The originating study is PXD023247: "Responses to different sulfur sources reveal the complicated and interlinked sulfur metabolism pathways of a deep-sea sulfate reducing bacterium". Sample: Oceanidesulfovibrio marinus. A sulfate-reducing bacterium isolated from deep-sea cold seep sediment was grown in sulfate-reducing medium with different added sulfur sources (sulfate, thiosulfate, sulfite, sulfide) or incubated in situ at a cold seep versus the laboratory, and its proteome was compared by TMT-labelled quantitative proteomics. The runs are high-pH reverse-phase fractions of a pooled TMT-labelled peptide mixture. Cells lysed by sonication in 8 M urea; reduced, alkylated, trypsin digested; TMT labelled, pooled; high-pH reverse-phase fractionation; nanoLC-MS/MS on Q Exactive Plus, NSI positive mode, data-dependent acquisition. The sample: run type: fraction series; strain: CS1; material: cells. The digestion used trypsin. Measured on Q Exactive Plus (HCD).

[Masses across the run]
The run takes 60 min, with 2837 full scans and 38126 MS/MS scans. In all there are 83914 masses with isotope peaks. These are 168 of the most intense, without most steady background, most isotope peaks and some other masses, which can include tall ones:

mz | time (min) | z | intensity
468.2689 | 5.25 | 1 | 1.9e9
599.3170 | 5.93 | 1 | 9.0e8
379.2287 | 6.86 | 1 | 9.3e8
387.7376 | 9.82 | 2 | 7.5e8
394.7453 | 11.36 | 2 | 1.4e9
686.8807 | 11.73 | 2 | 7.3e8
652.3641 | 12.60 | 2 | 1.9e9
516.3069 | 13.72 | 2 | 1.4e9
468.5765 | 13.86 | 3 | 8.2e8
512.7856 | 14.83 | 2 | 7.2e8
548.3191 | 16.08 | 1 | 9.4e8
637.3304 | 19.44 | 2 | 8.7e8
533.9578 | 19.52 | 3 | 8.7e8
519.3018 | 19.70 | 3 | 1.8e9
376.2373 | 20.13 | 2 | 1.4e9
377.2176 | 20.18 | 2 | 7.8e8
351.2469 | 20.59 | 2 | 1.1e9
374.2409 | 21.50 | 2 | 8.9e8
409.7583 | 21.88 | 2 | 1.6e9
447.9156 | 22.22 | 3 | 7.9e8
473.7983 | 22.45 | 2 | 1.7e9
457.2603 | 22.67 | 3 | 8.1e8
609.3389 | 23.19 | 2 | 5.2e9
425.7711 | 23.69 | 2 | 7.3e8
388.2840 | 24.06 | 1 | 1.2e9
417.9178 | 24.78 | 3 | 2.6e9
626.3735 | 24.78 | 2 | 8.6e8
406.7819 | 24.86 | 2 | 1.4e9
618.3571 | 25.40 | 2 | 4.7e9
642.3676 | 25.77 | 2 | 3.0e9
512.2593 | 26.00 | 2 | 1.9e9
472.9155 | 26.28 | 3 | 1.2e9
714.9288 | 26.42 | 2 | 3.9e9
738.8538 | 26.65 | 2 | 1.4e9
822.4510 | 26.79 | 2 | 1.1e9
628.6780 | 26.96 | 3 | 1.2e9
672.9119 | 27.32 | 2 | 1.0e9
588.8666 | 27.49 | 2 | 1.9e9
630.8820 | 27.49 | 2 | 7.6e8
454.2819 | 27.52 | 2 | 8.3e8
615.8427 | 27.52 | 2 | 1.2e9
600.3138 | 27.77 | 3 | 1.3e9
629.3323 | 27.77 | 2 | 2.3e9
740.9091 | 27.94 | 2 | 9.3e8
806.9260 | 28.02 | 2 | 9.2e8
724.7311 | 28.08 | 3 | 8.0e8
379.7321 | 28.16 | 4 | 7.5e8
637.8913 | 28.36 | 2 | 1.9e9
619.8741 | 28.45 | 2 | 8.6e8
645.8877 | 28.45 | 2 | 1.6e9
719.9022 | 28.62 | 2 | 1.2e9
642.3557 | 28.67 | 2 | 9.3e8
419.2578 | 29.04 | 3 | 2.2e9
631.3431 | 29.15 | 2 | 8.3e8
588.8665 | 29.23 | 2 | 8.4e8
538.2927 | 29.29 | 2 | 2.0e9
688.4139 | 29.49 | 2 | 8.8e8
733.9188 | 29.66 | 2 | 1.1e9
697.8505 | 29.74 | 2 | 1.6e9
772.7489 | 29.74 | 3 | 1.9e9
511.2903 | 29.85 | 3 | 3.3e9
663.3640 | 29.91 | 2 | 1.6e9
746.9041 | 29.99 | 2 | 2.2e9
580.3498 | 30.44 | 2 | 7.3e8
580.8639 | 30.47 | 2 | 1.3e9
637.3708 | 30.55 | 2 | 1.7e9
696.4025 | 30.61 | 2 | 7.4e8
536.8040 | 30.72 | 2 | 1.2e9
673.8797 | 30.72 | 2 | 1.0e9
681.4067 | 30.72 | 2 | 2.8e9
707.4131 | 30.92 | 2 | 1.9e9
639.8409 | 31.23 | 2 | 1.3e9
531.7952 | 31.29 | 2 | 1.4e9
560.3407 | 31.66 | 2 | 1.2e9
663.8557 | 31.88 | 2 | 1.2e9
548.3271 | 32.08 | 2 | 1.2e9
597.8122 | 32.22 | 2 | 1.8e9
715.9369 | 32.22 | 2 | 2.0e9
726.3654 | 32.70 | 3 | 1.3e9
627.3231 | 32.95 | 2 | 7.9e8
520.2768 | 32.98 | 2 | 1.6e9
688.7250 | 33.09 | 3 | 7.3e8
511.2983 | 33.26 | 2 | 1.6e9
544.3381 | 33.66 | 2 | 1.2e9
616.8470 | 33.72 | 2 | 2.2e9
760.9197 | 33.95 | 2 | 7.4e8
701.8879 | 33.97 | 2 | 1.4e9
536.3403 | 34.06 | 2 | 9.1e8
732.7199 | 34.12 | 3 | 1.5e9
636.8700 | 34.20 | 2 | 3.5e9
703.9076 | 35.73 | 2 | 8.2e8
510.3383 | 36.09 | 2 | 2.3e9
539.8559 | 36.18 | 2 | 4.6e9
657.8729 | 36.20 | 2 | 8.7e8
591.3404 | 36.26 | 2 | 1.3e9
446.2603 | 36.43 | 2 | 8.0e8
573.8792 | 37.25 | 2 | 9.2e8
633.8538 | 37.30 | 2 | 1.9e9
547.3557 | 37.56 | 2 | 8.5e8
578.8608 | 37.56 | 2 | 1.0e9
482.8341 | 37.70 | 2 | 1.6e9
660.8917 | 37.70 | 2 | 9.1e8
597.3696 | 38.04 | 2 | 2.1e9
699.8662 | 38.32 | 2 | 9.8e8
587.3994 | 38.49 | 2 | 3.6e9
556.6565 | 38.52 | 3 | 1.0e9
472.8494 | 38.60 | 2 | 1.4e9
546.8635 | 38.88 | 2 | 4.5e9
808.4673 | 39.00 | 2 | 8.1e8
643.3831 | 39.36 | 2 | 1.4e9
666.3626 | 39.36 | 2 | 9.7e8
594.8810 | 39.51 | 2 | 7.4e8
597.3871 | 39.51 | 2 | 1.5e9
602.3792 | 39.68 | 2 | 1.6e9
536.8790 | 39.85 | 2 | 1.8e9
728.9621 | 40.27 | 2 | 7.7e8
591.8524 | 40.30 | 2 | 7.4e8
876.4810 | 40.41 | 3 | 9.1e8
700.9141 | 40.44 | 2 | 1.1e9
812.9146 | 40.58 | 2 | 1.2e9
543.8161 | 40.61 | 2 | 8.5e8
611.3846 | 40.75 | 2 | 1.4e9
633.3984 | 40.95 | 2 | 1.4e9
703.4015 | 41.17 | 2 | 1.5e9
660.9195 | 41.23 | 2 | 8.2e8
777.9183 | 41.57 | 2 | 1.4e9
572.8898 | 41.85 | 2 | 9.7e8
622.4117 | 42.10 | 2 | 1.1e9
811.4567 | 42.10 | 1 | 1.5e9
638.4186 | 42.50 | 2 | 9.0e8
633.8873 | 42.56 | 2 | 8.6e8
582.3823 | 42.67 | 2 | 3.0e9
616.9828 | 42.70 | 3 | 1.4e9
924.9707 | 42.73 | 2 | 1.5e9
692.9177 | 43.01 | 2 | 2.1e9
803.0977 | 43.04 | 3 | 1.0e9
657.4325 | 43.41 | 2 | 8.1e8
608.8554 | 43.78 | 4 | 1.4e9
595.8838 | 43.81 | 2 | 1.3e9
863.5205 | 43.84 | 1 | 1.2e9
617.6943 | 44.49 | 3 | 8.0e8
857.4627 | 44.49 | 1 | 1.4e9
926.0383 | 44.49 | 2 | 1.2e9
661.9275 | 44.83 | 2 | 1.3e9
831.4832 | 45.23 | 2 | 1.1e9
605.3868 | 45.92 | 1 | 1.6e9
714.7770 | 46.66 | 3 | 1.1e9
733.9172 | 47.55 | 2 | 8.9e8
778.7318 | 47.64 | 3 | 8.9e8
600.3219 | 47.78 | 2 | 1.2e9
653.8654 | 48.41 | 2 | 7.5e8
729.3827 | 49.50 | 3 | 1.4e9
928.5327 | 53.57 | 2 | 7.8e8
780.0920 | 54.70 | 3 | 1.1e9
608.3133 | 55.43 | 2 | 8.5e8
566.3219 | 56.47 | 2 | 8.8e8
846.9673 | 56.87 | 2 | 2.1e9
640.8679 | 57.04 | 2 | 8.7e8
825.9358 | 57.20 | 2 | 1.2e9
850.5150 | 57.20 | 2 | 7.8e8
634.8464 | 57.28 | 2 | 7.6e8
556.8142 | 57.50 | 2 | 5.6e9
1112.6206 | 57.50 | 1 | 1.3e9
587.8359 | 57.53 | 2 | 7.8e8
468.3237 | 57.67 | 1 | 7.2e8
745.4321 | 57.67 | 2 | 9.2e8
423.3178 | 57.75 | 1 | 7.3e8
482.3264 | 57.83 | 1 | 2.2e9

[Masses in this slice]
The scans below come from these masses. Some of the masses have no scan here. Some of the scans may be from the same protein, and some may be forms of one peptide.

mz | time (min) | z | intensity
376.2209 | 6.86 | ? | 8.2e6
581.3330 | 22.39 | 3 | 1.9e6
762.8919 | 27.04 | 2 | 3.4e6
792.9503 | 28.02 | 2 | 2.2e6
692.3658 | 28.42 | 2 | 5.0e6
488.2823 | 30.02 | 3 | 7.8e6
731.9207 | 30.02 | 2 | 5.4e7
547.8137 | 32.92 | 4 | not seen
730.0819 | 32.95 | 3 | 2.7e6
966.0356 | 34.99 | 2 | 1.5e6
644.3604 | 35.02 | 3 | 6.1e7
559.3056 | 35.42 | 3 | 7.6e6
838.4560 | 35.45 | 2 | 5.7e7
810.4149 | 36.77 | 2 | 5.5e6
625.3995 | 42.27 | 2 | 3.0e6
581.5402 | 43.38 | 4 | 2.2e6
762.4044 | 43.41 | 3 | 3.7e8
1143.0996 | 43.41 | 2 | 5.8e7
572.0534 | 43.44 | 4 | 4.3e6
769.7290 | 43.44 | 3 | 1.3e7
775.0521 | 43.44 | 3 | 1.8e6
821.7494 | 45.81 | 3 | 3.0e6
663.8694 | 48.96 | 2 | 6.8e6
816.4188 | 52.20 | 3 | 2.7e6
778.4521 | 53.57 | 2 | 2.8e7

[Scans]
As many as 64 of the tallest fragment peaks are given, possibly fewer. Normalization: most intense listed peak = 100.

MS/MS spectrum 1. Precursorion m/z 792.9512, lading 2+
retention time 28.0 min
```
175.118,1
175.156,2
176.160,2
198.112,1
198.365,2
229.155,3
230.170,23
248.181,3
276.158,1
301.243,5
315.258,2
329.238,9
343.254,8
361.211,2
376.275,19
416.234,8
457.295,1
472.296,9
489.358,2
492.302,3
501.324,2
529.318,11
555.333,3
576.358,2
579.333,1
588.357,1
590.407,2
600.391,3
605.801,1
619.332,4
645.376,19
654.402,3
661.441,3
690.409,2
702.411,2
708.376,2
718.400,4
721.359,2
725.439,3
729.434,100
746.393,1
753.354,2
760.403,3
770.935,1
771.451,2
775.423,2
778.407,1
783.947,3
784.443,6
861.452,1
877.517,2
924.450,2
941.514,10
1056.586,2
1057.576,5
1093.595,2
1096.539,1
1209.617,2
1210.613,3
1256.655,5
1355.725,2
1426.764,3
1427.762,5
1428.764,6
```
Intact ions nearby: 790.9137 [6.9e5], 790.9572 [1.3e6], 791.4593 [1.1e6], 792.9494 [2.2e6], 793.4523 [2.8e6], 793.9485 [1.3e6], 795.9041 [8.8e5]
Sequence: [TMT6plex]-GELPVTNGPDK[TMT6plex] [99%]
Matched peaks: 230.170 [intact tag], 645.376 [y4], 376.275 [y1], 529.318 [b3], 416.234 [b2], 784.443 [parent-17^2], 783.947 [parent-18^2], 725.439 [b5], 501.324 [a3], 1056.586 [y8], 588.357 [y3]

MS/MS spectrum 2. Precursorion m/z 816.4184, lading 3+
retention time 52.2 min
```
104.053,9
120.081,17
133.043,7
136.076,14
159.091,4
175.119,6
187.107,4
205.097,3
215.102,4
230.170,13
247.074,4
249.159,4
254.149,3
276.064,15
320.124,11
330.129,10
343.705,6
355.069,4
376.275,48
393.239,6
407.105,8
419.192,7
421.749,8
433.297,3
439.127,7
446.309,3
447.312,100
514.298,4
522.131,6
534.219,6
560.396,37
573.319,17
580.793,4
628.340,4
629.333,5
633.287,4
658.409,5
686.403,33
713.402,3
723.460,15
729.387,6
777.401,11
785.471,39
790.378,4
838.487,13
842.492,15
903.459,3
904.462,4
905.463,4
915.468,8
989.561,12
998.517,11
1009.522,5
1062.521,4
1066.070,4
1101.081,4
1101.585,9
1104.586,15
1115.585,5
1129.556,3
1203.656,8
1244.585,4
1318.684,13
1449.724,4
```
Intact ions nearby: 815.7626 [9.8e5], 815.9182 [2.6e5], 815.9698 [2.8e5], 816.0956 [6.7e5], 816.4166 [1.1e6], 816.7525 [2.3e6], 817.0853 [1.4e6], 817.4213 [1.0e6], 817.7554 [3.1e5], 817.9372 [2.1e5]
Sequence: [TMT6plex]-TNQIVGFDVDMC[Carbamidomethyl]DYIAK[TMT6plex] [99%]
Matched peaks: 447.312 [y2], 376.275 [y1], 785.471 [b5], 560.396 [y3], 686.403 [b4], 120.081 [Imm-F], 573.319 [b3], 1104.586 [b8], 723.460 [y4], 842.492 [b6], 276.064 [internal-C[Carbamidomethyl]D], 136.076 [Imm-Y], 838.487 [y5], 230.170 [intact tag], 1318.684 [b10], 989.561 [b7], 320.124 [internal-GFD], 998.517 [y6], 330.129 [internal-DVD], 104.053 [Imm-M], 407.105 [internal-DMC[Carbamidomethyl]], 1203.656 [b9], 419.192 [internal-VGFD], 133.043 [Imm-C(cam)], 439.127 [internal-C[Carbamidomethyl]DY], 522.131 [internal-DMC[Carbamidomethyl]D], 658.409 [a4], 1244.585 [y8], 215.102 [internal-DV], 187.107 [internal-DV-28], 1449.724 [b11], 247.074 [internal-DM], 1129.556 [y7], 205.097 [internal-GF]
Probable second peptide in the scan: [TMT6plex]-IM[Oxidation]TADPTQGGLSLWTNPLER (3+, m/z 815.76): 175.119 [y1], 514.298 [y4], 628.340 [y5], 729.387 [y6], 777.401 [b5], 915.468 [y7], 1115.585 [y9]

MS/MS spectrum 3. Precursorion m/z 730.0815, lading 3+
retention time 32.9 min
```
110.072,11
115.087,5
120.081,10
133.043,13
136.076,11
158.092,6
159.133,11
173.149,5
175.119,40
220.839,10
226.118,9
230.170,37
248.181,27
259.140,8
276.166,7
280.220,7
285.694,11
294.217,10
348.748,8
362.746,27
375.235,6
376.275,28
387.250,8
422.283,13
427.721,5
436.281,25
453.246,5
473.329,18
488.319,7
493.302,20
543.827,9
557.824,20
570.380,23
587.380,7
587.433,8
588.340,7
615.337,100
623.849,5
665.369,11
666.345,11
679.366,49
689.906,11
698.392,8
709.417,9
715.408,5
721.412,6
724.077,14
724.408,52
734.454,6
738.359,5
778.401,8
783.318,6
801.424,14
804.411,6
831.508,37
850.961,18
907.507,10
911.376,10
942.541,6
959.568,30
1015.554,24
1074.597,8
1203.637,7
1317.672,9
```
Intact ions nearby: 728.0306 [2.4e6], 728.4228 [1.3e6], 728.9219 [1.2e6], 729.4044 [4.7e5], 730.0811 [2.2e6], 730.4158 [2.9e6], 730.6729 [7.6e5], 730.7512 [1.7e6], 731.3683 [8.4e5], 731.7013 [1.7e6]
Sequence: [TMT6plex]-K[TMT6plex]HFNEDQPFVLVTR [99%]
Matched peaks: 615.337 [b6^2], 724.408 [parent-17^3], 679.366 [b7^2], 175.119 [y1], 831.508 [y7], 230.170 [intact tag], 959.568 [y8], 362.746 [b2^2], 436.281 [b3^2], 557.824 [b5^2], 493.302 [b4^2], 850.961 [b10^2], 724.077 [parent-18^3], 801.424 [b9^2], 110.072 [Imm-H], 120.081 [Imm-F], 907.507 [b11^2], 294.217 [b1^2], 226.118 [internal-QP], 1317.672 [y11], 1074.597 [y9], 259.140 [y2-17], 587.433 [b1], 488.319 [y4], 276.166 [y2], 1203.637 [y10], 734.454 [y6], 942.541 [y8-17], 158.092 [y1-17], 375.235 [y3]

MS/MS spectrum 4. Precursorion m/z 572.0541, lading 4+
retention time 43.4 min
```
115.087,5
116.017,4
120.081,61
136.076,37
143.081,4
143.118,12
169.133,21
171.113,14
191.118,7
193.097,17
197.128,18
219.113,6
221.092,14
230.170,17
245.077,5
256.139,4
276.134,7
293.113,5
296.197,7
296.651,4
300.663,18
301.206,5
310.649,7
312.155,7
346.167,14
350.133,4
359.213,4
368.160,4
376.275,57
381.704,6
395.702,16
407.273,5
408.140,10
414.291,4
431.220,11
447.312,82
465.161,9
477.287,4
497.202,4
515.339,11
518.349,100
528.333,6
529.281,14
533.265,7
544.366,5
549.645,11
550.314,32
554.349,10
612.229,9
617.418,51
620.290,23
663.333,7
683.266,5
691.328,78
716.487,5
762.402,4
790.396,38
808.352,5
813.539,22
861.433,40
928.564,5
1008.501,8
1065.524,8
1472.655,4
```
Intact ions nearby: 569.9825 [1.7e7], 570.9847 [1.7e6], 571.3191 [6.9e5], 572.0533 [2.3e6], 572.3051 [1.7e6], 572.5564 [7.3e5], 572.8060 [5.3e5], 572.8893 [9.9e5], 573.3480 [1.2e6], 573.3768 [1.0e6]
Sequence: [TMT6plex]-ETC[Carbamidomethyl]AVAFGYEDPVVAAK[TMT6plex] [99%]
Matched peaks: 518.349 [y3], 447.312 [y2], 691.328 [b4], 120.081 [Imm-F], 376.275 [y1], 617.418 [y4], 861.433 [b6], 790.396 [b5], 136.076 [Imm-Y], 620.290 [b3], 813.539 [y6], 169.133 [internal-PV-28], 197.128 [internal-PV], 193.097 [internal-GY-28], 230.170 [intact tag], 171.113 [internal-AV], 221.092 [internal-GY], 143.118 [internal-AV-28], 408.140 [internal-YED], 465.161 [internal-GYED], 1065.524 [b8], 1008.501 [b7], 663.333 [a4], 276.134 [internal-AFG], 296.197 [internal-PVV], 312.155 [internal-DPV], 191.118 [internal-AF-28], 219.113 [internal-AF], 293.113 [internal-YE], 407.273 [y6^2], 115.087 [internal-AA-28], 928.564 [y7], 245.077 [internal-ED], 716.487 [y5], 762.402 [parent^3], 1472.655 [b11], 497.202 [internal-FGYE], 368.160 [internal-FGY], 359.213 [b1], 143.081 [internal-AA], 350.133 [internal-GYE]

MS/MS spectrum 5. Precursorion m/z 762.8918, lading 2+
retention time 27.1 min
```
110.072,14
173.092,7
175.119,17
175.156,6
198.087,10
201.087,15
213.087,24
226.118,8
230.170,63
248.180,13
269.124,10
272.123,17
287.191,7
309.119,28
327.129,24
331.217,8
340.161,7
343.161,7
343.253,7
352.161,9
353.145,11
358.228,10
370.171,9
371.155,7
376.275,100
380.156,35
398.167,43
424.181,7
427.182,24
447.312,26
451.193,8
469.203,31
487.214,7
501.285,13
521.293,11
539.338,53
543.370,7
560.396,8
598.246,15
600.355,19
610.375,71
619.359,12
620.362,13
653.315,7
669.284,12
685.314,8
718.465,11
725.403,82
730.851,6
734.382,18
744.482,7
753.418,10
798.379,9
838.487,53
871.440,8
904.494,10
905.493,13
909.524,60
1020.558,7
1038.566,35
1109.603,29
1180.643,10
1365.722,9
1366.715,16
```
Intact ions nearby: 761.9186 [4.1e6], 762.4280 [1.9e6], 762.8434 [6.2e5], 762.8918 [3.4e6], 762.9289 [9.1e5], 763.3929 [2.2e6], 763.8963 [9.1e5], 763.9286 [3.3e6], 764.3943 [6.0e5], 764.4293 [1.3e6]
Sequence: EGGTAAEALDAYK[TMT6plex] [99%]
Matched peaks: 376.275 [y1], 725.403 [y4], 610.375 [y3], 230.170 [intact tag], 909.524 [y6], 838.487 [y5], 539.338 [y2], 398.167 [b5-18], 1038.566 [y7], 469.203 [b6-18], 1109.603 [y8], 327.129 [b4-18], 272.123 [internal-AAE], 201.087 [internal-AE], 598.246 [b7-18], 669.284 [b8-18], 1180.643 [y9], 487.214 [b6], 343.161 [internal-AAEA], 1020.558 [y7-18], 173.092 [internal-TA]

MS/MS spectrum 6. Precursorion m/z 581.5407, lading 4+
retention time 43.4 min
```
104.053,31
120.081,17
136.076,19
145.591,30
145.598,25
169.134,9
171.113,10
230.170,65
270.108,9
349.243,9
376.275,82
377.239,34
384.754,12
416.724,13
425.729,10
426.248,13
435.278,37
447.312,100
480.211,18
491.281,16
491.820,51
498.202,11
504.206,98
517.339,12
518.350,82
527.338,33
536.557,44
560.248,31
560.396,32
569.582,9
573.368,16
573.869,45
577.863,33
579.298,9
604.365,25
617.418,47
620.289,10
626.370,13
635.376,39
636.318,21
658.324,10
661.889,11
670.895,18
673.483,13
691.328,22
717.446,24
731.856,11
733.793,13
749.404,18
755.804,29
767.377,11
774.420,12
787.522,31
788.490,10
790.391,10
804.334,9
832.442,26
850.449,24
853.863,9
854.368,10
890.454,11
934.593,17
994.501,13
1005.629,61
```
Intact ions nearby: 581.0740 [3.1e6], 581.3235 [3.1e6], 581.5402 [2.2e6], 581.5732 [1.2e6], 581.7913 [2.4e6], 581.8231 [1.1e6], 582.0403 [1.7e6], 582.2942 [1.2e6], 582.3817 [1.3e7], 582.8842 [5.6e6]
Compared with scan 4, this peptide measures about 37.95 Da heavier. Recurring here: that scan's b3, b4, b5, y1, y2, y3 and y4.
Sequence: [TMT6plex]-ETC[Carbamidomethyl]AVAFGYEDPVVAAK[TMT6plex] + a calcium ion in place of two protons (+37.947 Da) (site open) [90%]
Matched peaks: 447.312 [y2], 376.275 [y1], 518.350 [y3], 230.170 [intact tag], 617.418 [y4], 691.328 [b4], 136.076 [Imm-Y], 120.081 [Imm-F], 731.856 [y11^2], 767.377 [y12^2], 658.324 [y10^2], 790.391 [b5], 620.289 [b3]

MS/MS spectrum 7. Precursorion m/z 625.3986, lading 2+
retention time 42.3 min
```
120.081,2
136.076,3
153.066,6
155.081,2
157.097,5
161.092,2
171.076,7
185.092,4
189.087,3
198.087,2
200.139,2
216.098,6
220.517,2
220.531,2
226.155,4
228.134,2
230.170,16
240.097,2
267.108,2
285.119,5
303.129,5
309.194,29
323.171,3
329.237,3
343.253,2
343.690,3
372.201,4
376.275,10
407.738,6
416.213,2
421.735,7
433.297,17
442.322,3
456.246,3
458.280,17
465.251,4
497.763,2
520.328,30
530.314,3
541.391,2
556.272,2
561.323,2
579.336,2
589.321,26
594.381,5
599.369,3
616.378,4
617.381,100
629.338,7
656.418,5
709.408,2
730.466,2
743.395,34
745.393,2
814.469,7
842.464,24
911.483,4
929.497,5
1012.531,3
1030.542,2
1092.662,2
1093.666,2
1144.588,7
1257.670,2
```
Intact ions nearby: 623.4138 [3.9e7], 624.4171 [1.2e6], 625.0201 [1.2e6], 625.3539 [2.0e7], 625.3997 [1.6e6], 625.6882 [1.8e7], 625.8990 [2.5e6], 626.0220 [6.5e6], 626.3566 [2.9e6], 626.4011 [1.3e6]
Sequence: [TMT6plex]-VLVDFAK[TMT6plex] [90%]
Matched peaks: 230.170 [intact tag], 376.275 [y1], 594.381 [y3], 656.418 [b4], 329.237 [b1], 442.322 [b2], 709.408 [y4], 120.081 [Imm-F], 541.391 [b3]
Probable second peptide in the scan: [TMT6plex]-LDMPGVSTNLPSGK[TMT6plex] (3+, m/z 625.35): 433.297 [y2], 458.280 [b2], 520.328 [y3], 589.321 [b3], 617.381 [y4], 730.466 [y5], 743.395 [b5], 842.464 [b6], 929.497 [b7], 1030.542 [b8], 1144.588 [b9], 1257.670 [b10]

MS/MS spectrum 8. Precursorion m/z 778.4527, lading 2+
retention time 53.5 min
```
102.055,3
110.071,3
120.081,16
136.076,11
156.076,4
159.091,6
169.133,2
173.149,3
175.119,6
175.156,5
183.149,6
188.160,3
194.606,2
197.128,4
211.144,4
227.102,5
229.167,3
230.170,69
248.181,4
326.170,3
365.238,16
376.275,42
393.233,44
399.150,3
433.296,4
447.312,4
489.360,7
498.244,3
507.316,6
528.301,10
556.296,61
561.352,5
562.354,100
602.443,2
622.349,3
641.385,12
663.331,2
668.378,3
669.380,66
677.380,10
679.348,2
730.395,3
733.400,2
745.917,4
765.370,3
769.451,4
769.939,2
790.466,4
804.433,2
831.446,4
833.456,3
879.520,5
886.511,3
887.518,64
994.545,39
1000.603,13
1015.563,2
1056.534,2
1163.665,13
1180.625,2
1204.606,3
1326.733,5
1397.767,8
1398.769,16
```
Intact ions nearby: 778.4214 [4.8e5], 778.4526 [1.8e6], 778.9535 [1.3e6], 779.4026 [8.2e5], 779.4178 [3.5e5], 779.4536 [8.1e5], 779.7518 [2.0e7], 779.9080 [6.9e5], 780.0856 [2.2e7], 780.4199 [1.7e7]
Sequence: [TMT6plex]-YYLPLDWK[TMT6plex] [99%]
Matched peaks: 562.354 [y2], 230.170 [intact tag], 669.380 [b3], 887.518 [y5], 556.296 [b2], 393.233 [b1], 376.275 [y1], 994.545 [b6], 365.238 [a1], 1163.665 [y7], 1000.603 [y6], 641.385 [a3], 136.076 [Imm-Y], 528.301 [a2], 677.380 [y3], 159.091 [Imm-W], 183.149 [internal-LP-28], 879.520 [b5], 790.466 [y4], 769.451 [parent-18^2], 211.144 [internal-LP], 326.170 [internal-PLD], 1180.625 [b7], 769.939 [parent-17^2]

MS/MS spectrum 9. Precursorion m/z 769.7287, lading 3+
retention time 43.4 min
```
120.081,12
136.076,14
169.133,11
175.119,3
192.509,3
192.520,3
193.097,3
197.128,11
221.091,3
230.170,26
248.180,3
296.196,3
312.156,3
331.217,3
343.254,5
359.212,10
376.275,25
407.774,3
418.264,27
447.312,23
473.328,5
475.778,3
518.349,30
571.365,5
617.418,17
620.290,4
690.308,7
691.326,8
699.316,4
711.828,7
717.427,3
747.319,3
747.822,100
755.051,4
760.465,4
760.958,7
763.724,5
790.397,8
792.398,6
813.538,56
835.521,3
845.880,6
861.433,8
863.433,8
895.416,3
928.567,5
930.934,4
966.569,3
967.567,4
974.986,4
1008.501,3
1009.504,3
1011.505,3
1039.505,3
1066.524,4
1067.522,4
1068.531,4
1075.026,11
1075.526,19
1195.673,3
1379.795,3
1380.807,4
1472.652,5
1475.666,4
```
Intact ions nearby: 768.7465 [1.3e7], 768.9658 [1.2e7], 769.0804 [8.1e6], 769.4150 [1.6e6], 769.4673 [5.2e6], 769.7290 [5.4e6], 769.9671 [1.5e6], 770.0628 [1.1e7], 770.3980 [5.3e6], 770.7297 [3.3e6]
Sequence: none found

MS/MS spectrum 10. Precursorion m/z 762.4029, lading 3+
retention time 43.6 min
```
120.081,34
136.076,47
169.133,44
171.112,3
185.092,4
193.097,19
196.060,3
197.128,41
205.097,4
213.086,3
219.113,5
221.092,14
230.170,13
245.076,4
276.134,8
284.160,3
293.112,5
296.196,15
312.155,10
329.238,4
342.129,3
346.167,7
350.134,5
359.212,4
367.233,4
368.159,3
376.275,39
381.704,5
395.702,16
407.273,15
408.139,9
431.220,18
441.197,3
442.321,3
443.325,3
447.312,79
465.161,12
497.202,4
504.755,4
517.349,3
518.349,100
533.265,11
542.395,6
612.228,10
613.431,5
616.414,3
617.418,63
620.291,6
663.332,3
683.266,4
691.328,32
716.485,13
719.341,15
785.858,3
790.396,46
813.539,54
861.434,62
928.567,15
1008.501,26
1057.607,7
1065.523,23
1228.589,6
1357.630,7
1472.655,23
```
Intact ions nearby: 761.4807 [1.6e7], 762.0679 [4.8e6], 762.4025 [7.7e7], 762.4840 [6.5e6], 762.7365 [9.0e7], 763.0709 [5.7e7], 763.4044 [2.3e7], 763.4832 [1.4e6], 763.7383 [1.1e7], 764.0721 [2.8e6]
Same neutral mass as scan 4, at another charge and at about the same time. Recurring here: scan 4's y1, y2, y3, y4, y5, y6, y6^2 and y7.
Sequence: [TMT6plex]-ETC[Carbamidomethyl]AVAFGYEDPVVAAK[TMT6plex] [99%]
Matched peaks: 518.349 [y3], 447.312 [y2], 617.418 [y4], 861.434 [b6], 813.539 [y6], 136.076 [Imm-Y], 790.396 [b5], 169.133 [internal-PV-28], 197.128 [internal-PV], 376.275 [y1], 120.081 [Imm-F], 691.328 [b4], 1008.501 [b7], 1065.523 [b8], 1472.655 [b11], 193.097 [internal-GY-28], 407.273 [y6^2], 928.567 [y7], 296.196 [internal-PVV], 221.092 [internal-GY], 716.485 [y5], 230.170 [intact tag], 465.161 [internal-GYED], 312.155 [internal-DPV], 408.139 [internal-YED], 276.134 [internal-AFG], 1357.630 [b10], 1057.607 [y8], 1228.589 [b9], 620.291 [b3], 293.112 [internal-YE], 350.134 [internal-GYE], 219.113 [internal-AF], 367.233 [internal-PVVA], 359.212 [b1], 497.202 [internal-FGYE], 245.076 [internal-ED], 185.092 [internal-DP-28], 205.097 [internal-FG], 213.086 [internal-DP], 368.159 [internal-FGY], 663.332 [a4], 171.112 [internal-AV], 342.129 [internal-EDP], 441.197 [internal-EDPV]

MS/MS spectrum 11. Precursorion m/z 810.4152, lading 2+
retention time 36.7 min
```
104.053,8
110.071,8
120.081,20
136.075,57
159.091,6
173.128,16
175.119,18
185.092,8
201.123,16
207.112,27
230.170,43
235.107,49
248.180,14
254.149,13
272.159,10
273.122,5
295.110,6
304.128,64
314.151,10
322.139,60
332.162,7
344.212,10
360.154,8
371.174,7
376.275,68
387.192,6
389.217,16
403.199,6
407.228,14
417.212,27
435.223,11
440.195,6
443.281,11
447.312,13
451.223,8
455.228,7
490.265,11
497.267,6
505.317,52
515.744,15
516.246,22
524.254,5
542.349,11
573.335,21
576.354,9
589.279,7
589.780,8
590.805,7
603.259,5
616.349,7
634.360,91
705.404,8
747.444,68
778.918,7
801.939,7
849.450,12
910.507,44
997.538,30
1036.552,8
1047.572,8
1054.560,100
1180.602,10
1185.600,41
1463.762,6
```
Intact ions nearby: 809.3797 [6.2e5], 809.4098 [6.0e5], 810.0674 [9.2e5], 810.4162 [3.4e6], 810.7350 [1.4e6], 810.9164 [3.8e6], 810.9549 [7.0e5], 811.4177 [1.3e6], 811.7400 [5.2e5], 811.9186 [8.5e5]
Sequence: YASLMGSYIEEK[TMT6plex] [99%]
Matched peaks: 1054.560 [y7], 634.360 [y3], 376.275 [y1], 747.444 [y4], 304.128 [b3-18], 322.139 [b3], 136.075 [Imm-Y], 505.317 [y2], 235.107 [b2], 910.507 [y5], 230.170 [intact tag], 1185.600 [y8], 997.538 [y6], 417.212 [b4-18], 207.112 [a2], 173.128 [internal-SL-28], 201.123 [internal-SL], 407.228 [a4], 254.149 [internal-ASL-18], 490.265 [y6-18^2], 435.223 [b4], 272.159 [internal-ASL], 314.151 [internal-SLM-18], 1036.552 [y7-18], 104.053 [Imm-M], 616.349 [y3-18], 332.162 [internal-SLM], 403.199 [internal-ASLM]

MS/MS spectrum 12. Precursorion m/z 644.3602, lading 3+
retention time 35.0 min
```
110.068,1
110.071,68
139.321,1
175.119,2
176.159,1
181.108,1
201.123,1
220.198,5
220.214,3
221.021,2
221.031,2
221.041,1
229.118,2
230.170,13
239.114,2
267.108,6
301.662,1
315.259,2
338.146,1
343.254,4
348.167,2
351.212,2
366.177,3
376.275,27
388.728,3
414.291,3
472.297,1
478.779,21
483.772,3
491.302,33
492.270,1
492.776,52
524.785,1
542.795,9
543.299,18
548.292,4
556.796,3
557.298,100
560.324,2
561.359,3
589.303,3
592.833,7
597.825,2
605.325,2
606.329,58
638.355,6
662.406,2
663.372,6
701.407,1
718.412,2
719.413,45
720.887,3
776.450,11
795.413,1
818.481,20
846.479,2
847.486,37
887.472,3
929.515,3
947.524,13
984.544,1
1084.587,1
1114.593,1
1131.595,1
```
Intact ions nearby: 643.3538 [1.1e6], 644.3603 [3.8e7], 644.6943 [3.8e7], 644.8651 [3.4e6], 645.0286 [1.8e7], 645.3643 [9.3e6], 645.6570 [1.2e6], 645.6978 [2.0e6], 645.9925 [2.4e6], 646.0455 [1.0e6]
Sequence: [TMT6plex]-IAFTGGAHEVLN[Deamidated]DK[TMT6plex] [99%]
Matched peaks: 557.298 [b9^2], 110.071 [Imm-H], 606.329 [y3], 492.776 [b8^2], 719.413 [y4], 847.486 [b7], 491.302 [y2], 376.275 [y1], 818.481 [y5], 230.170 [intact tag], 947.524 [y6], 776.450 [b6], 542.795 [y7^2], 663.372 [b11^2], 267.108 [internal-HE], 638.355 [parent-18^3], 343.254 [b1], 548.292 [b9-18^2], 720.887 [b12^2], 483.772 [b8-18^2], 589.303 [y3-17], 561.359 [b3], 414.291 [b2], 929.515 [y6-18], 366.177 [internal-HEV], 239.114 [internal-HE-28], 315.259 [a1], 662.406 [b4], 348.167 [internal-HEV-18], 597.825 [b10-18^2], 229.118 [internal-EV], 1084.587 [y7], 701.407 [y4-18], 984.544 [b8], 338.146 [internal-AHE], 201.123 [internal-EV-28]

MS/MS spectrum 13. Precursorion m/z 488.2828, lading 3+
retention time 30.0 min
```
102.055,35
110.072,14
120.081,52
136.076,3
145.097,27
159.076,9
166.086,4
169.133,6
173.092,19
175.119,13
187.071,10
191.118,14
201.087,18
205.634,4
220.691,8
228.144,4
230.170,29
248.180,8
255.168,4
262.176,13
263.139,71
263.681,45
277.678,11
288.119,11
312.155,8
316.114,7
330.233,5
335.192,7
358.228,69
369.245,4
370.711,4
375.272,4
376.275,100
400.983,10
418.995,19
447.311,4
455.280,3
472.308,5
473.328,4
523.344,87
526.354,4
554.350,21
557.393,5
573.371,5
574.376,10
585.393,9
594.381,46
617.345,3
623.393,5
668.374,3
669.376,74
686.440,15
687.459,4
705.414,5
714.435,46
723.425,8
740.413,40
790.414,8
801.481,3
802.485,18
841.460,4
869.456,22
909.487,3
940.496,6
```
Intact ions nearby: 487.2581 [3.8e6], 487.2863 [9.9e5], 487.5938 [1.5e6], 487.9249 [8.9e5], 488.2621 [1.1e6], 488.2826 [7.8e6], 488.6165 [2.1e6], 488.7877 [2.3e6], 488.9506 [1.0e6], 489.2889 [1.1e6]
Sequence: [TMT6plex]-QPVDAEAFK[TMT6plex] [99%]
Matched peaks: 376.275 [y1], 523.344 [y2], 669.376 [b4], 358.228 [b1], 120.081 [Imm-F], 594.381 [y3], 740.413 [b5], 102.055 [Imm-E], 230.170 [intact tag], 869.456 [b6], 554.350 [b3], 173.092 [internal-AE-28], 201.087 [internal-AE], 262.176 [y2^2], 187.071 [internal-DA], 159.076 [internal-DA-28], 312.155 [internal-PVD], 723.425 [y4], 316.114 [internal-DAE], 940.496 [b7], 330.233 [a1], 705.414 [y4-18], 841.460 [a6], 526.354 [a3], 909.487 [y6], 455.280 [b2]

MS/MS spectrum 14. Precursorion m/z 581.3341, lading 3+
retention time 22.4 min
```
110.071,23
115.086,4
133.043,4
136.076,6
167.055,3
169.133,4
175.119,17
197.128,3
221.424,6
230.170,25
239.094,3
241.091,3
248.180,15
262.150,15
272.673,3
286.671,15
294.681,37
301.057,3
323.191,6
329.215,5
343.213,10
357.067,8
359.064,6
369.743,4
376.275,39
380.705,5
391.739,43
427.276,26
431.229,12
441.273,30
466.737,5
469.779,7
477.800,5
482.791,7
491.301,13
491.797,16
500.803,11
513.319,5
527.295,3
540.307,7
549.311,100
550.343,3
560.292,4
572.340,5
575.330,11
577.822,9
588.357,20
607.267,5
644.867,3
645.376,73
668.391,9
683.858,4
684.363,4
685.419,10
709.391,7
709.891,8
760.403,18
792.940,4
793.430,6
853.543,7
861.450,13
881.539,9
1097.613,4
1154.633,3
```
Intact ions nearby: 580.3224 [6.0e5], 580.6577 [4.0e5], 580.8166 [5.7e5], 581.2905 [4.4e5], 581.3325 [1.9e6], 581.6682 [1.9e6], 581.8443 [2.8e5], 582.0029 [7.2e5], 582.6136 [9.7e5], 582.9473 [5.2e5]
Against scan 1, the neutral mass is about 157.09 Da heavier. Recurring here: that scan's y1, y3 and y4.
Sequence: [TMT6plex]-RGELPVTN[Deamidated]GPDK[TMT6plex] [99%]
Matched peaks: 549.311 [b8^2], 645.376 [y4], 391.739 [b5^2], 376.275 [y1], 294.681 [y3^2], 441.273 [b6^2], 230.170 [intact tag], 588.357 [y3], 760.403 [y5], 491.797 [b7^2], 286.671 [b3^2], 861.450 [y6], 491.301 [y2], 431.229 [y6^2], 575.330 [parent-18^3], 343.213 [b4^2], 685.419 [b4], 668.391 [b4-17], 881.539 [b6], 577.822 [b9^2], 853.543 [a6], 540.307 [b8-18^2], 482.791 [b7-18^2], 323.191 [y4^2], 572.340 [b3], 380.705 [y5^2], 684.363 [b11^2 iso1], 1097.613 [b8], 169.133 [internal-PV-28], 683.858 [b11^2], 1154.633 [b9], 197.128 [internal-PV]

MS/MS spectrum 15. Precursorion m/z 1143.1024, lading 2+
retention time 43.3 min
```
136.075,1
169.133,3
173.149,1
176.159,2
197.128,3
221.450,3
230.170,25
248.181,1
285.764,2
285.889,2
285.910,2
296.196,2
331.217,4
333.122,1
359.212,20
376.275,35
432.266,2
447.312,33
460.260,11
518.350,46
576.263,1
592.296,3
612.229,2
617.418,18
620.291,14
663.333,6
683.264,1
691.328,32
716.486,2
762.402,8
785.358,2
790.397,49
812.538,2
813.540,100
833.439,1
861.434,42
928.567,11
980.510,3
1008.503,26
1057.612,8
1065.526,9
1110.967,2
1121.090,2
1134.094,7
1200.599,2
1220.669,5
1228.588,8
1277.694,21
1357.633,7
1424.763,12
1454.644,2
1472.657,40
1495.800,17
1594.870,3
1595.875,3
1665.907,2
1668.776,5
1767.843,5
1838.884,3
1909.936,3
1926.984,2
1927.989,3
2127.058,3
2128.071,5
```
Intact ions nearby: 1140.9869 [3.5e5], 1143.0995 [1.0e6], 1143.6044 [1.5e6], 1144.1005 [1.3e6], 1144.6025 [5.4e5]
The same neutral mass as scan 4, in a different charge state and at about the same time. Recurring here: scan 4's b11, y1, y2, y3, y4, y5, y6 and y7.
Sequence: [TMT6plex]-ETC[Carbamidomethyl]AVAFGYEDPVVAAK[TMT6plex] [99%]
Matched peaks: 813.540 [y6], 790.397 [b5], 518.350 [y3], 861.434 [b6], 1472.657 [b11], 376.275 [y1], 447.312 [y2], 691.328 [b4], 1008.503 [b7], 230.170 [intact tag], 1277.694 [y10], 359.212 [b1], 617.418 [y4], 1495.800 [y12], 620.291 [b3], 1424.763 [y11], 928.567 [y7], 460.260 [b2], 1065.526 [b8], 1057.612 [y8], 762.402 [a5], 1228.588 [b9], 1134.094 [parent-18^2], 1357.633 [b10], 663.333 [a4], 1220.669 [y9], 1668.776 [b13], 1767.843 [b14], 331.217 [a1], 980.510 [a7], 1595.875 [y13 iso1], 592.296 [a3], 169.133 [internal-PV-28], 1838.884 [b15], 1594.870 [y13], 197.128 [internal-PV], 1909.936 [b16], 1927.989 [y16 iso1], 432.266 [a2], 1200.599 [a9], 1665.907 [y14], 296.196 [internal-PVV], 1926.984 [y16], 716.486 [y5], 1454.644 [b11-18], 333.122 [internal-TC[Carbamidomethyl]A], 833.439 [a6], 136.075 [Imm-Y]

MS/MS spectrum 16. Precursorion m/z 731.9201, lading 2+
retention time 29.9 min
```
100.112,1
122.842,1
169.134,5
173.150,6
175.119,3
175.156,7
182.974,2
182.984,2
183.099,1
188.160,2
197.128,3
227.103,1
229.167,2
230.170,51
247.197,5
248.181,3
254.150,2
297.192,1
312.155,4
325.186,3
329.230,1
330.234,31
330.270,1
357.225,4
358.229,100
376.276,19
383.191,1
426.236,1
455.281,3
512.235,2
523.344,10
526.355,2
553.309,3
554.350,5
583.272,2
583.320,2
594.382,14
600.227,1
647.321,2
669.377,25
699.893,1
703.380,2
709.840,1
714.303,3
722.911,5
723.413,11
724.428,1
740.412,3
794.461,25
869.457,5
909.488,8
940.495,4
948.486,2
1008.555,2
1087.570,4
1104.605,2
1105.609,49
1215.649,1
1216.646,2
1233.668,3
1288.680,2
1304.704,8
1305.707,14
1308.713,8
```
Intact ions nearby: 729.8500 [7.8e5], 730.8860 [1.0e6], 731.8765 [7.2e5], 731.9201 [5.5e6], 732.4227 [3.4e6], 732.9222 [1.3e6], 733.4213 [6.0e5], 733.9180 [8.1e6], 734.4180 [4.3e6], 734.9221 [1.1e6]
Same neutral mass as scan 13, in a different charge state and at about the same time. Recurring here: scan 13's b4, b5, b6, b7, y1, y2, y3 and y6.
Sequence: [TMT6plex]-QPVDAEAFK[TMT6plex] [99%]
Matched peaks: 358.229 [b1], 230.170 [intact tag], 1105.609 [y8], 330.234 [a1], 794.461 [y5], 669.377 [b4], 376.276 [y1], 594.382 [y3], 523.344 [y2], 909.488 [y6], 169.134 [internal-PV-28], 554.350 [b3], 869.457 [b6], 722.911 [parent-18^2], 940.495 [b7], 1087.570 [b8], 312.155 [internal-PVD], 553.309 [y8^2], 197.128 [internal-PV], 740.412 [b5], 455.281 [b2], 526.355 [a3], 1008.555 [y7], 512.235 [internal-PVDAE], 583.272 [internal-PVDAEA], 383.191 [internal-PVDA]

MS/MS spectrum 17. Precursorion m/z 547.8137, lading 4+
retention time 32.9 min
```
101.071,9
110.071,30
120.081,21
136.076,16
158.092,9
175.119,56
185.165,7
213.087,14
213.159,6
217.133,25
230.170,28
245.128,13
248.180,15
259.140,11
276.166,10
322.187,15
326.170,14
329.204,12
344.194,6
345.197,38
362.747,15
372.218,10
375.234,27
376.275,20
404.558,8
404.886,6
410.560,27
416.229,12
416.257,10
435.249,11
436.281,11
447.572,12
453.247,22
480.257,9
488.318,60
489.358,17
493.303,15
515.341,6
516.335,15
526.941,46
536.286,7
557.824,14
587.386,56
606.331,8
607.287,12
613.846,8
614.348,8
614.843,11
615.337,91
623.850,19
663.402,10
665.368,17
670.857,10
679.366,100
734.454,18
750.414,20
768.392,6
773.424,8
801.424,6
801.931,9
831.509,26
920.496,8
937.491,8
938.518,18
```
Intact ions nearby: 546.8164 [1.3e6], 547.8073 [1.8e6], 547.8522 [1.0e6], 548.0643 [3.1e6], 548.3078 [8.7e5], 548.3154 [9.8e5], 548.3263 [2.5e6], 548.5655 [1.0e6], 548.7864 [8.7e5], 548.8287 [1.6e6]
The same neutral mass as scan 3, at another charge and at about the same time. Recurring here: that scan's b7^2, b9^2, y1, y2, y3, y4, y6 and y7.
Sequence: [TMT6plex]-K[TMT6plex]HFNEDQPFVLVTR [99%]
Matched peaks: 679.366 [b7^2], 615.337 [b6^2], 488.318 [y4], 175.119 [y1], 587.386 [y5], 110.071 [Imm-H], 230.170 [intact tag], 375.234 [y3], 410.560 [b6^3], 831.509 [y7], 217.133 [internal-PF-28], 453.247 [b7^3], 120.081 [Imm-F], 734.454 [y6], 362.747 [b2^2], 493.303 [b4^2], 557.824 [b5^2], 245.128 [internal-PF], 329.204 [b4^3], 436.281 [b3^2], 259.140 [y2-17], 276.166 [y2], 416.257 [y7^2], 372.218 [b5^3], 670.857 [b7-17^2], 158.092 [y1-17], 101.071 [Imm-Q], 801.931 [b9^2 iso1], 606.331 [b6-18^2], 185.165 [internal-VL-28], 801.424 [b9^2], 344.194 [internal-PFV], 213.159 [internal-VL]

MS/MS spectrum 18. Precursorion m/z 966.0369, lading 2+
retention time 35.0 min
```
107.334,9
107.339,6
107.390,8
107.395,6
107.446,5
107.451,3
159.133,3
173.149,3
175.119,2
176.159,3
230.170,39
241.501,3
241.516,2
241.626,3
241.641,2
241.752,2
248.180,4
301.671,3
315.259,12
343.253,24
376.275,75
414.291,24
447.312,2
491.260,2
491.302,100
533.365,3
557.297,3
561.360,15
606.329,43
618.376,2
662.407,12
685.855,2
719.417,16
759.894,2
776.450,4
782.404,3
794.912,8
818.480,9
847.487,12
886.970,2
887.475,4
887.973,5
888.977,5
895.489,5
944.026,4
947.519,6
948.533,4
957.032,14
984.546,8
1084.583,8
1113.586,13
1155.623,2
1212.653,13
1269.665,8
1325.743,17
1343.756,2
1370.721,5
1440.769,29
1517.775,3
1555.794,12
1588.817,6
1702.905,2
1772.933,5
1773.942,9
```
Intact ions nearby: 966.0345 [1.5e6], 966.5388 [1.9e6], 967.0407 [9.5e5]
The same neutral mass as scan 12, at another charge and at about the same time. The peaks in common include scan 12's b8, b9^2, y1, y2, y3, y5, y6 and y7.
Sequence: [TMT6plex]-IAFTGGAHEVLN[Deamidated]DK[TMT6plex] [99%]
Matched peaks: 491.302 [y2], 376.275 [y1], 606.329 [y3], 230.170 [intact tag], 1440.769 [b12], 343.253 [b1], 414.291 [b2], 1325.743 [b11], 561.360 [b3], 957.032 [parent-18^2], 1113.586 [b9], 1212.653 [b10], 662.407 [b4], 847.487 [b7], 315.259 [a1], 1555.794 [b13], 818.480 [y5], 1084.583 [y7], 1269.665 [y10], 984.546 [b8], 794.912 [y13^2], 1588.817 [y13], 947.519 [y6], 1370.721 [y11], 776.450 [b6], 533.365 [a3], 1517.775 [y12], 557.297 [b9^2], 685.855 [y11^2], 1155.623 [y8]

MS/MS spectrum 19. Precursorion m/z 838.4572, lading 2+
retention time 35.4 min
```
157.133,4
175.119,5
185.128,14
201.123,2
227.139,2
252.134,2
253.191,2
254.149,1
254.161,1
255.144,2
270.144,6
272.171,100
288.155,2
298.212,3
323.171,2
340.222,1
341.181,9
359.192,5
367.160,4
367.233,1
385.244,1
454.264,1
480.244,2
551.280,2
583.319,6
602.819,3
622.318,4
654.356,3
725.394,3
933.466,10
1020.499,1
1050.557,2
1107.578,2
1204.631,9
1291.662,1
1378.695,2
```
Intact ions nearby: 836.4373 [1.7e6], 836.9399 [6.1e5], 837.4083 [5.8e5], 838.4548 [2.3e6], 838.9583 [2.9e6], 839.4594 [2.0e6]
Sequence: IAISSPGPDLAAPVDPR [99%]
Matched peaks: 272.171 [y2], 185.128 [b2], 1204.631 [y12], 583.319 [y5], 270.144 [internal-ISS-18], 359.192 [internal-AISS], 175.119 [y1], 367.160 [internal-PGPD], 157.133 [a2], 725.394 [y7], 602.819 [y12^2], 654.356 [y6], 298.212 [b3], 288.155 [internal-ISS], 480.244 [internal-PGPDL], 201.123 [internal-IS], 551.280 [internal-PGPDLA], 252.134 [internal-PGP], 1050.557 [y10], 1107.578 [y11], 1378.695 [y14], 255.144 [y2-17], 454.264 [b5-18], 367.233 [b4-18], 385.244 [b4], 1291.662 [y13], 254.161 [y2-18]

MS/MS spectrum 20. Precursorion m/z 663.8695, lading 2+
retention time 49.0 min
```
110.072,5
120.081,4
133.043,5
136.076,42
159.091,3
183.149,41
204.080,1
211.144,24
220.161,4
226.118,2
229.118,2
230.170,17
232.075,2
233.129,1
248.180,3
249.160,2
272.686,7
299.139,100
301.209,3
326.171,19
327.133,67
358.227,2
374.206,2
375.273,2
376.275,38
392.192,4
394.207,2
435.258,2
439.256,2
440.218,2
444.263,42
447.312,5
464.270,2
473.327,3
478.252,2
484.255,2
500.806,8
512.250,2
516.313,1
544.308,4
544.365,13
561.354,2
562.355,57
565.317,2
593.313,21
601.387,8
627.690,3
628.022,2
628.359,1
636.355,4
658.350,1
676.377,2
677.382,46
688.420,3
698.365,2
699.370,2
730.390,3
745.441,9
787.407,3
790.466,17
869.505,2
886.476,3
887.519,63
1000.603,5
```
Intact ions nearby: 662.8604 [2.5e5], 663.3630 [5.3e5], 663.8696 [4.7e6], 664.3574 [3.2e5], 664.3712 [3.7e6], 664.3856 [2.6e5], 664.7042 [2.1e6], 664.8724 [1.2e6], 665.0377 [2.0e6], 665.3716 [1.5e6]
Relative to scan 8, this peptide measures about 229.17 Da lighter. The peaks in common include that scan's y1, y2, y3, y4, y5 and y6. Shifted by that mass: that scan's b2 to 327.133, b3 to 440.218.
Sequence: YYLPLDWK[TMT6plex] [99%]
Matched peaks: 299.139 [a2], 327.133 [b2], 887.519 [y5], 562.355 [y2], 677.382 [y3], 136.076 [Imm-Y], 444.263 [y5^2], 183.149 [internal-LP-28], 376.275 [y1], 211.144 [internal-LP], 326.171 [internal-PLD], 790.466 [y4], 230.170 [intact tag], 500.806 [y6^2], 1000.603 [y6], 159.091 [Imm-W], 440.218 [b3], 439.256 [internal-LPLD], 374.206 [internal-YLP], 229.118 [internal-LD], 435.258 [y5-18^2], 512.250 [internal-PLDW], 869.505 [y5-18]

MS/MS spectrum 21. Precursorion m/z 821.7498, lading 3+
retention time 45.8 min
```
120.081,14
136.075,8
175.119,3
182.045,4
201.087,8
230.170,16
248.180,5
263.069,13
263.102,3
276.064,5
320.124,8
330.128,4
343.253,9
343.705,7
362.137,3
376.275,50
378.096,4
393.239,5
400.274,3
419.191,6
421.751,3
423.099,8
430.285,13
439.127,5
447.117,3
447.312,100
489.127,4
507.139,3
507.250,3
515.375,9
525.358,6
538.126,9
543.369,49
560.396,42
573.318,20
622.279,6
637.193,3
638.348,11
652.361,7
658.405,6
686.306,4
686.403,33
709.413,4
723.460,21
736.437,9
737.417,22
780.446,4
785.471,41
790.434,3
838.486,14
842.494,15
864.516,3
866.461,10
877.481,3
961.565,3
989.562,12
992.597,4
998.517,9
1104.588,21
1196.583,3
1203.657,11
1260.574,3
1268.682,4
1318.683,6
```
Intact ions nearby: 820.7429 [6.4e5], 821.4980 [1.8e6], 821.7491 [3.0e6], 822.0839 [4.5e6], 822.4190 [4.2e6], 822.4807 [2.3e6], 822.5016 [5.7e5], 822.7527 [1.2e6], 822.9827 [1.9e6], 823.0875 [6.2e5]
Against scan 2, the neutral mass is about 15.99 Da heavier. Shared peaks include scan 2's b9, b10, y1, y2, y3, y4, y5 and y6. Moved by the same mass: scan 2's y8 to 1260.574.
Sequence: [TMT6plex]-TNQIVGFDVDM[Oxidation]C[Carbamidomethyl]DYIAK[TMT6plex] [99%]
Matched peaks: 447.312 [y2], 376.275 [y1], 543.369 [y3-17], 560.396 [y3], 785.471 [b5], 686.403 [b4], 1104.588 [b8], 723.460 [y4], 573.318 [b3], 230.170 [intact tag], 842.494 [b6], 120.081 [Imm-F], 838.486 [y5], 430.285 [y2-17], 263.069 [internal-DM[Oxidation]], 989.562 [b7], 1203.657 [b9], 998.517 [y6], 538.126 [internal-DM[Oxidation]C[Carbamidomethyl]D], 423.099 [internal-DM[Oxidation]C[Carbamidomethyl]], 136.075 [Imm-Y], 320.124 [internal-GFD], 658.405 [a4], 622.279 [y8-17^2], 1318.683 [b10], 419.191 [internal-VGFD], 276.064 [internal-C[Carbamidomethyl]D], 439.127 [internal-C[Carbamidomethyl]DY], 330.128 [internal-DVD], 362.137 [internal-VDM[Oxidation]], 263.102 [internal-FD], 1260.574 [y8], 1196.583 [y8-64], 961.565 [a7]

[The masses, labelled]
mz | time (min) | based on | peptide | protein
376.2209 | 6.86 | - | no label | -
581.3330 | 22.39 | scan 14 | [TMT6plex]-RGELPVTN[Deamidated]GPDK[TMT6plex] | Dinitrogenase iron-molybdenum cofactor biosynthesis protein (A0A6P1ZC03)
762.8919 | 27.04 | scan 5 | EGGTAAEALDAYK[TMT6plex] | Dinitrogenase iron-molybdenum cofactor biosynthesis protein (A0A6P1ZC03)
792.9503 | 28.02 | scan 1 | [TMT6plex]-GELPVTNGPDK[TMT6plex] | Dinitrogenase iron-molybdenum cofactor biosynthesis protein (A0A6P1ZC03)
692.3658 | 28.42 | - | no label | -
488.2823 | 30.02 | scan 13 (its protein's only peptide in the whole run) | [TMT6plex]-QPVDAEAFK[TMT6plex] | Aldehyde ferredoxin oxidoreductase (A0A6P1ZDK1) (rests on one peptide)
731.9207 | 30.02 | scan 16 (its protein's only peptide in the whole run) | [TMT6plex]-QPVDAEAFK[TMT6plex] | Aldehyde ferredoxin oxidoreductase (A0A6P1ZDK1) (rests on one peptide)
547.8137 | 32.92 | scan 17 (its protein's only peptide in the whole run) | [TMT6plex]-K[TMT6plex]HFNEDQPFVLVTR | DUF3574 domain-containing protein (A0ABX6NKC9) (rests on one peptide)
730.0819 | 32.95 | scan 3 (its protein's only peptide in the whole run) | [TMT6plex]-K[TMT6plex]HFNEDQPFVLVTR | DUF3574 domain-containing protein (A0ABX6NKC9) (rests on one peptide)
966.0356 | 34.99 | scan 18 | [TMT6plex]-IAFTGGAHEVLN[Deamidated]DK[TMT6plex] | rplJ
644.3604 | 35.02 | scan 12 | [TMT6plex]-IAFTGGAHEVLN[Deamidated]DK[TMT6plex] | rplJ
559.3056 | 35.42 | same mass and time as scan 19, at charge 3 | IAISSPGPDLAAPVDPR | Dinitrogenase iron-molybdenum cofactor biosynthesis protein (A0A6P1ZC03)
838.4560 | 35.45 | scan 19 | IAISSPGPDLAAPVDPR | Dinitrogenase iron-molybdenum cofactor biosynthesis protein (A0A6P1ZC03)
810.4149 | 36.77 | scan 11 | YASLMGSYIEEK[TMT6plex] | rplJ
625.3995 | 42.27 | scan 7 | [TMT6plex]-VLVDFAK[TMT6plex] | rplJ
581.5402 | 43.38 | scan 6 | [TMT6plex]-ETC[Carbamidomethyl]AVAFGYEDPVVAAK[TMT6plex] with a calcium ion in place of two protons (+37.947 Da) (unlocalised) | rplJ
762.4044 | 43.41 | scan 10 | [TMT6plex]-ETC[Carbamidomethyl]AVAFGYEDPVVAAK[TMT6plex] | rplJ
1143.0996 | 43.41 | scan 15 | [TMT6plex]-ETC[Carbamidomethyl]AVAFGYEDPVVAAK[TMT6plex] | rplJ
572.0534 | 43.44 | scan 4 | [TMT6plex]-ETC[Carbamidomethyl]AVAFGYEDPVVAAK[TMT6plex] | rplJ
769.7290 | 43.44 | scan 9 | no label | -
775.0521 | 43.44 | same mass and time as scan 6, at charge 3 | [TMT6plex]-ETC[Carbamidomethyl]AVAFGYEDPVVAAK[TMT6plex] plus a calcium ion in place of two protons (+37.947 Da), site not determined | rplJ
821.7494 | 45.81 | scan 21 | [TMT6plex]-TNQIVGFDVDM[Oxidation]C[Carbamidomethyl]DYIAK[TMT6plex] | Amino acid ABC transporter substrate-binding protein (A0A6P1ZHA6)
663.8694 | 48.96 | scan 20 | YYLPLDWK[TMT6plex] | Amino acid ABC transporter substrate-binding protein (A0A6P1ZHA6)
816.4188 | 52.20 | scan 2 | [TMT6plex]-TNQIVGFDVDMC[Carbamidomethyl]DYIAK[TMT6plex] | Amino acid ABC transporter substrate-binding protein (A0A6P1ZHA6)
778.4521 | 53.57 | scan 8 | [TMT6plex]-YYLPLDWK[TMT6plex] | Amino acid ABC transporter substrate-binding protein (A0A6P1ZHA6)

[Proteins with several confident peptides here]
- Scans 1, 5, 14 and 19: 4 peptides of Dinitrogenase iron-molybdenum cofactor biosynthesis protein (DQK91_17270, A0A6P1ZC03). These scans cover residues 3-19 and 91-115 of its 119 residues.
- Scans 2, 8, 20 and 21: 2 peptides of Amino acid ABC transporter substrate-binding protein (DQK91_12575, A0A6P1ZHA6). These scans cover residues 54-70 and 260-267 of its 272 residues.
- Scans 4, 6, 7, 10, 11, 12, 15 and 18: 4 peptides of Large ribosomal subunit protein uL10 (rplJ, A0ABX6NLF8). These scans cover residues 60-73, 76-99 and 108-119 of its 173 residues.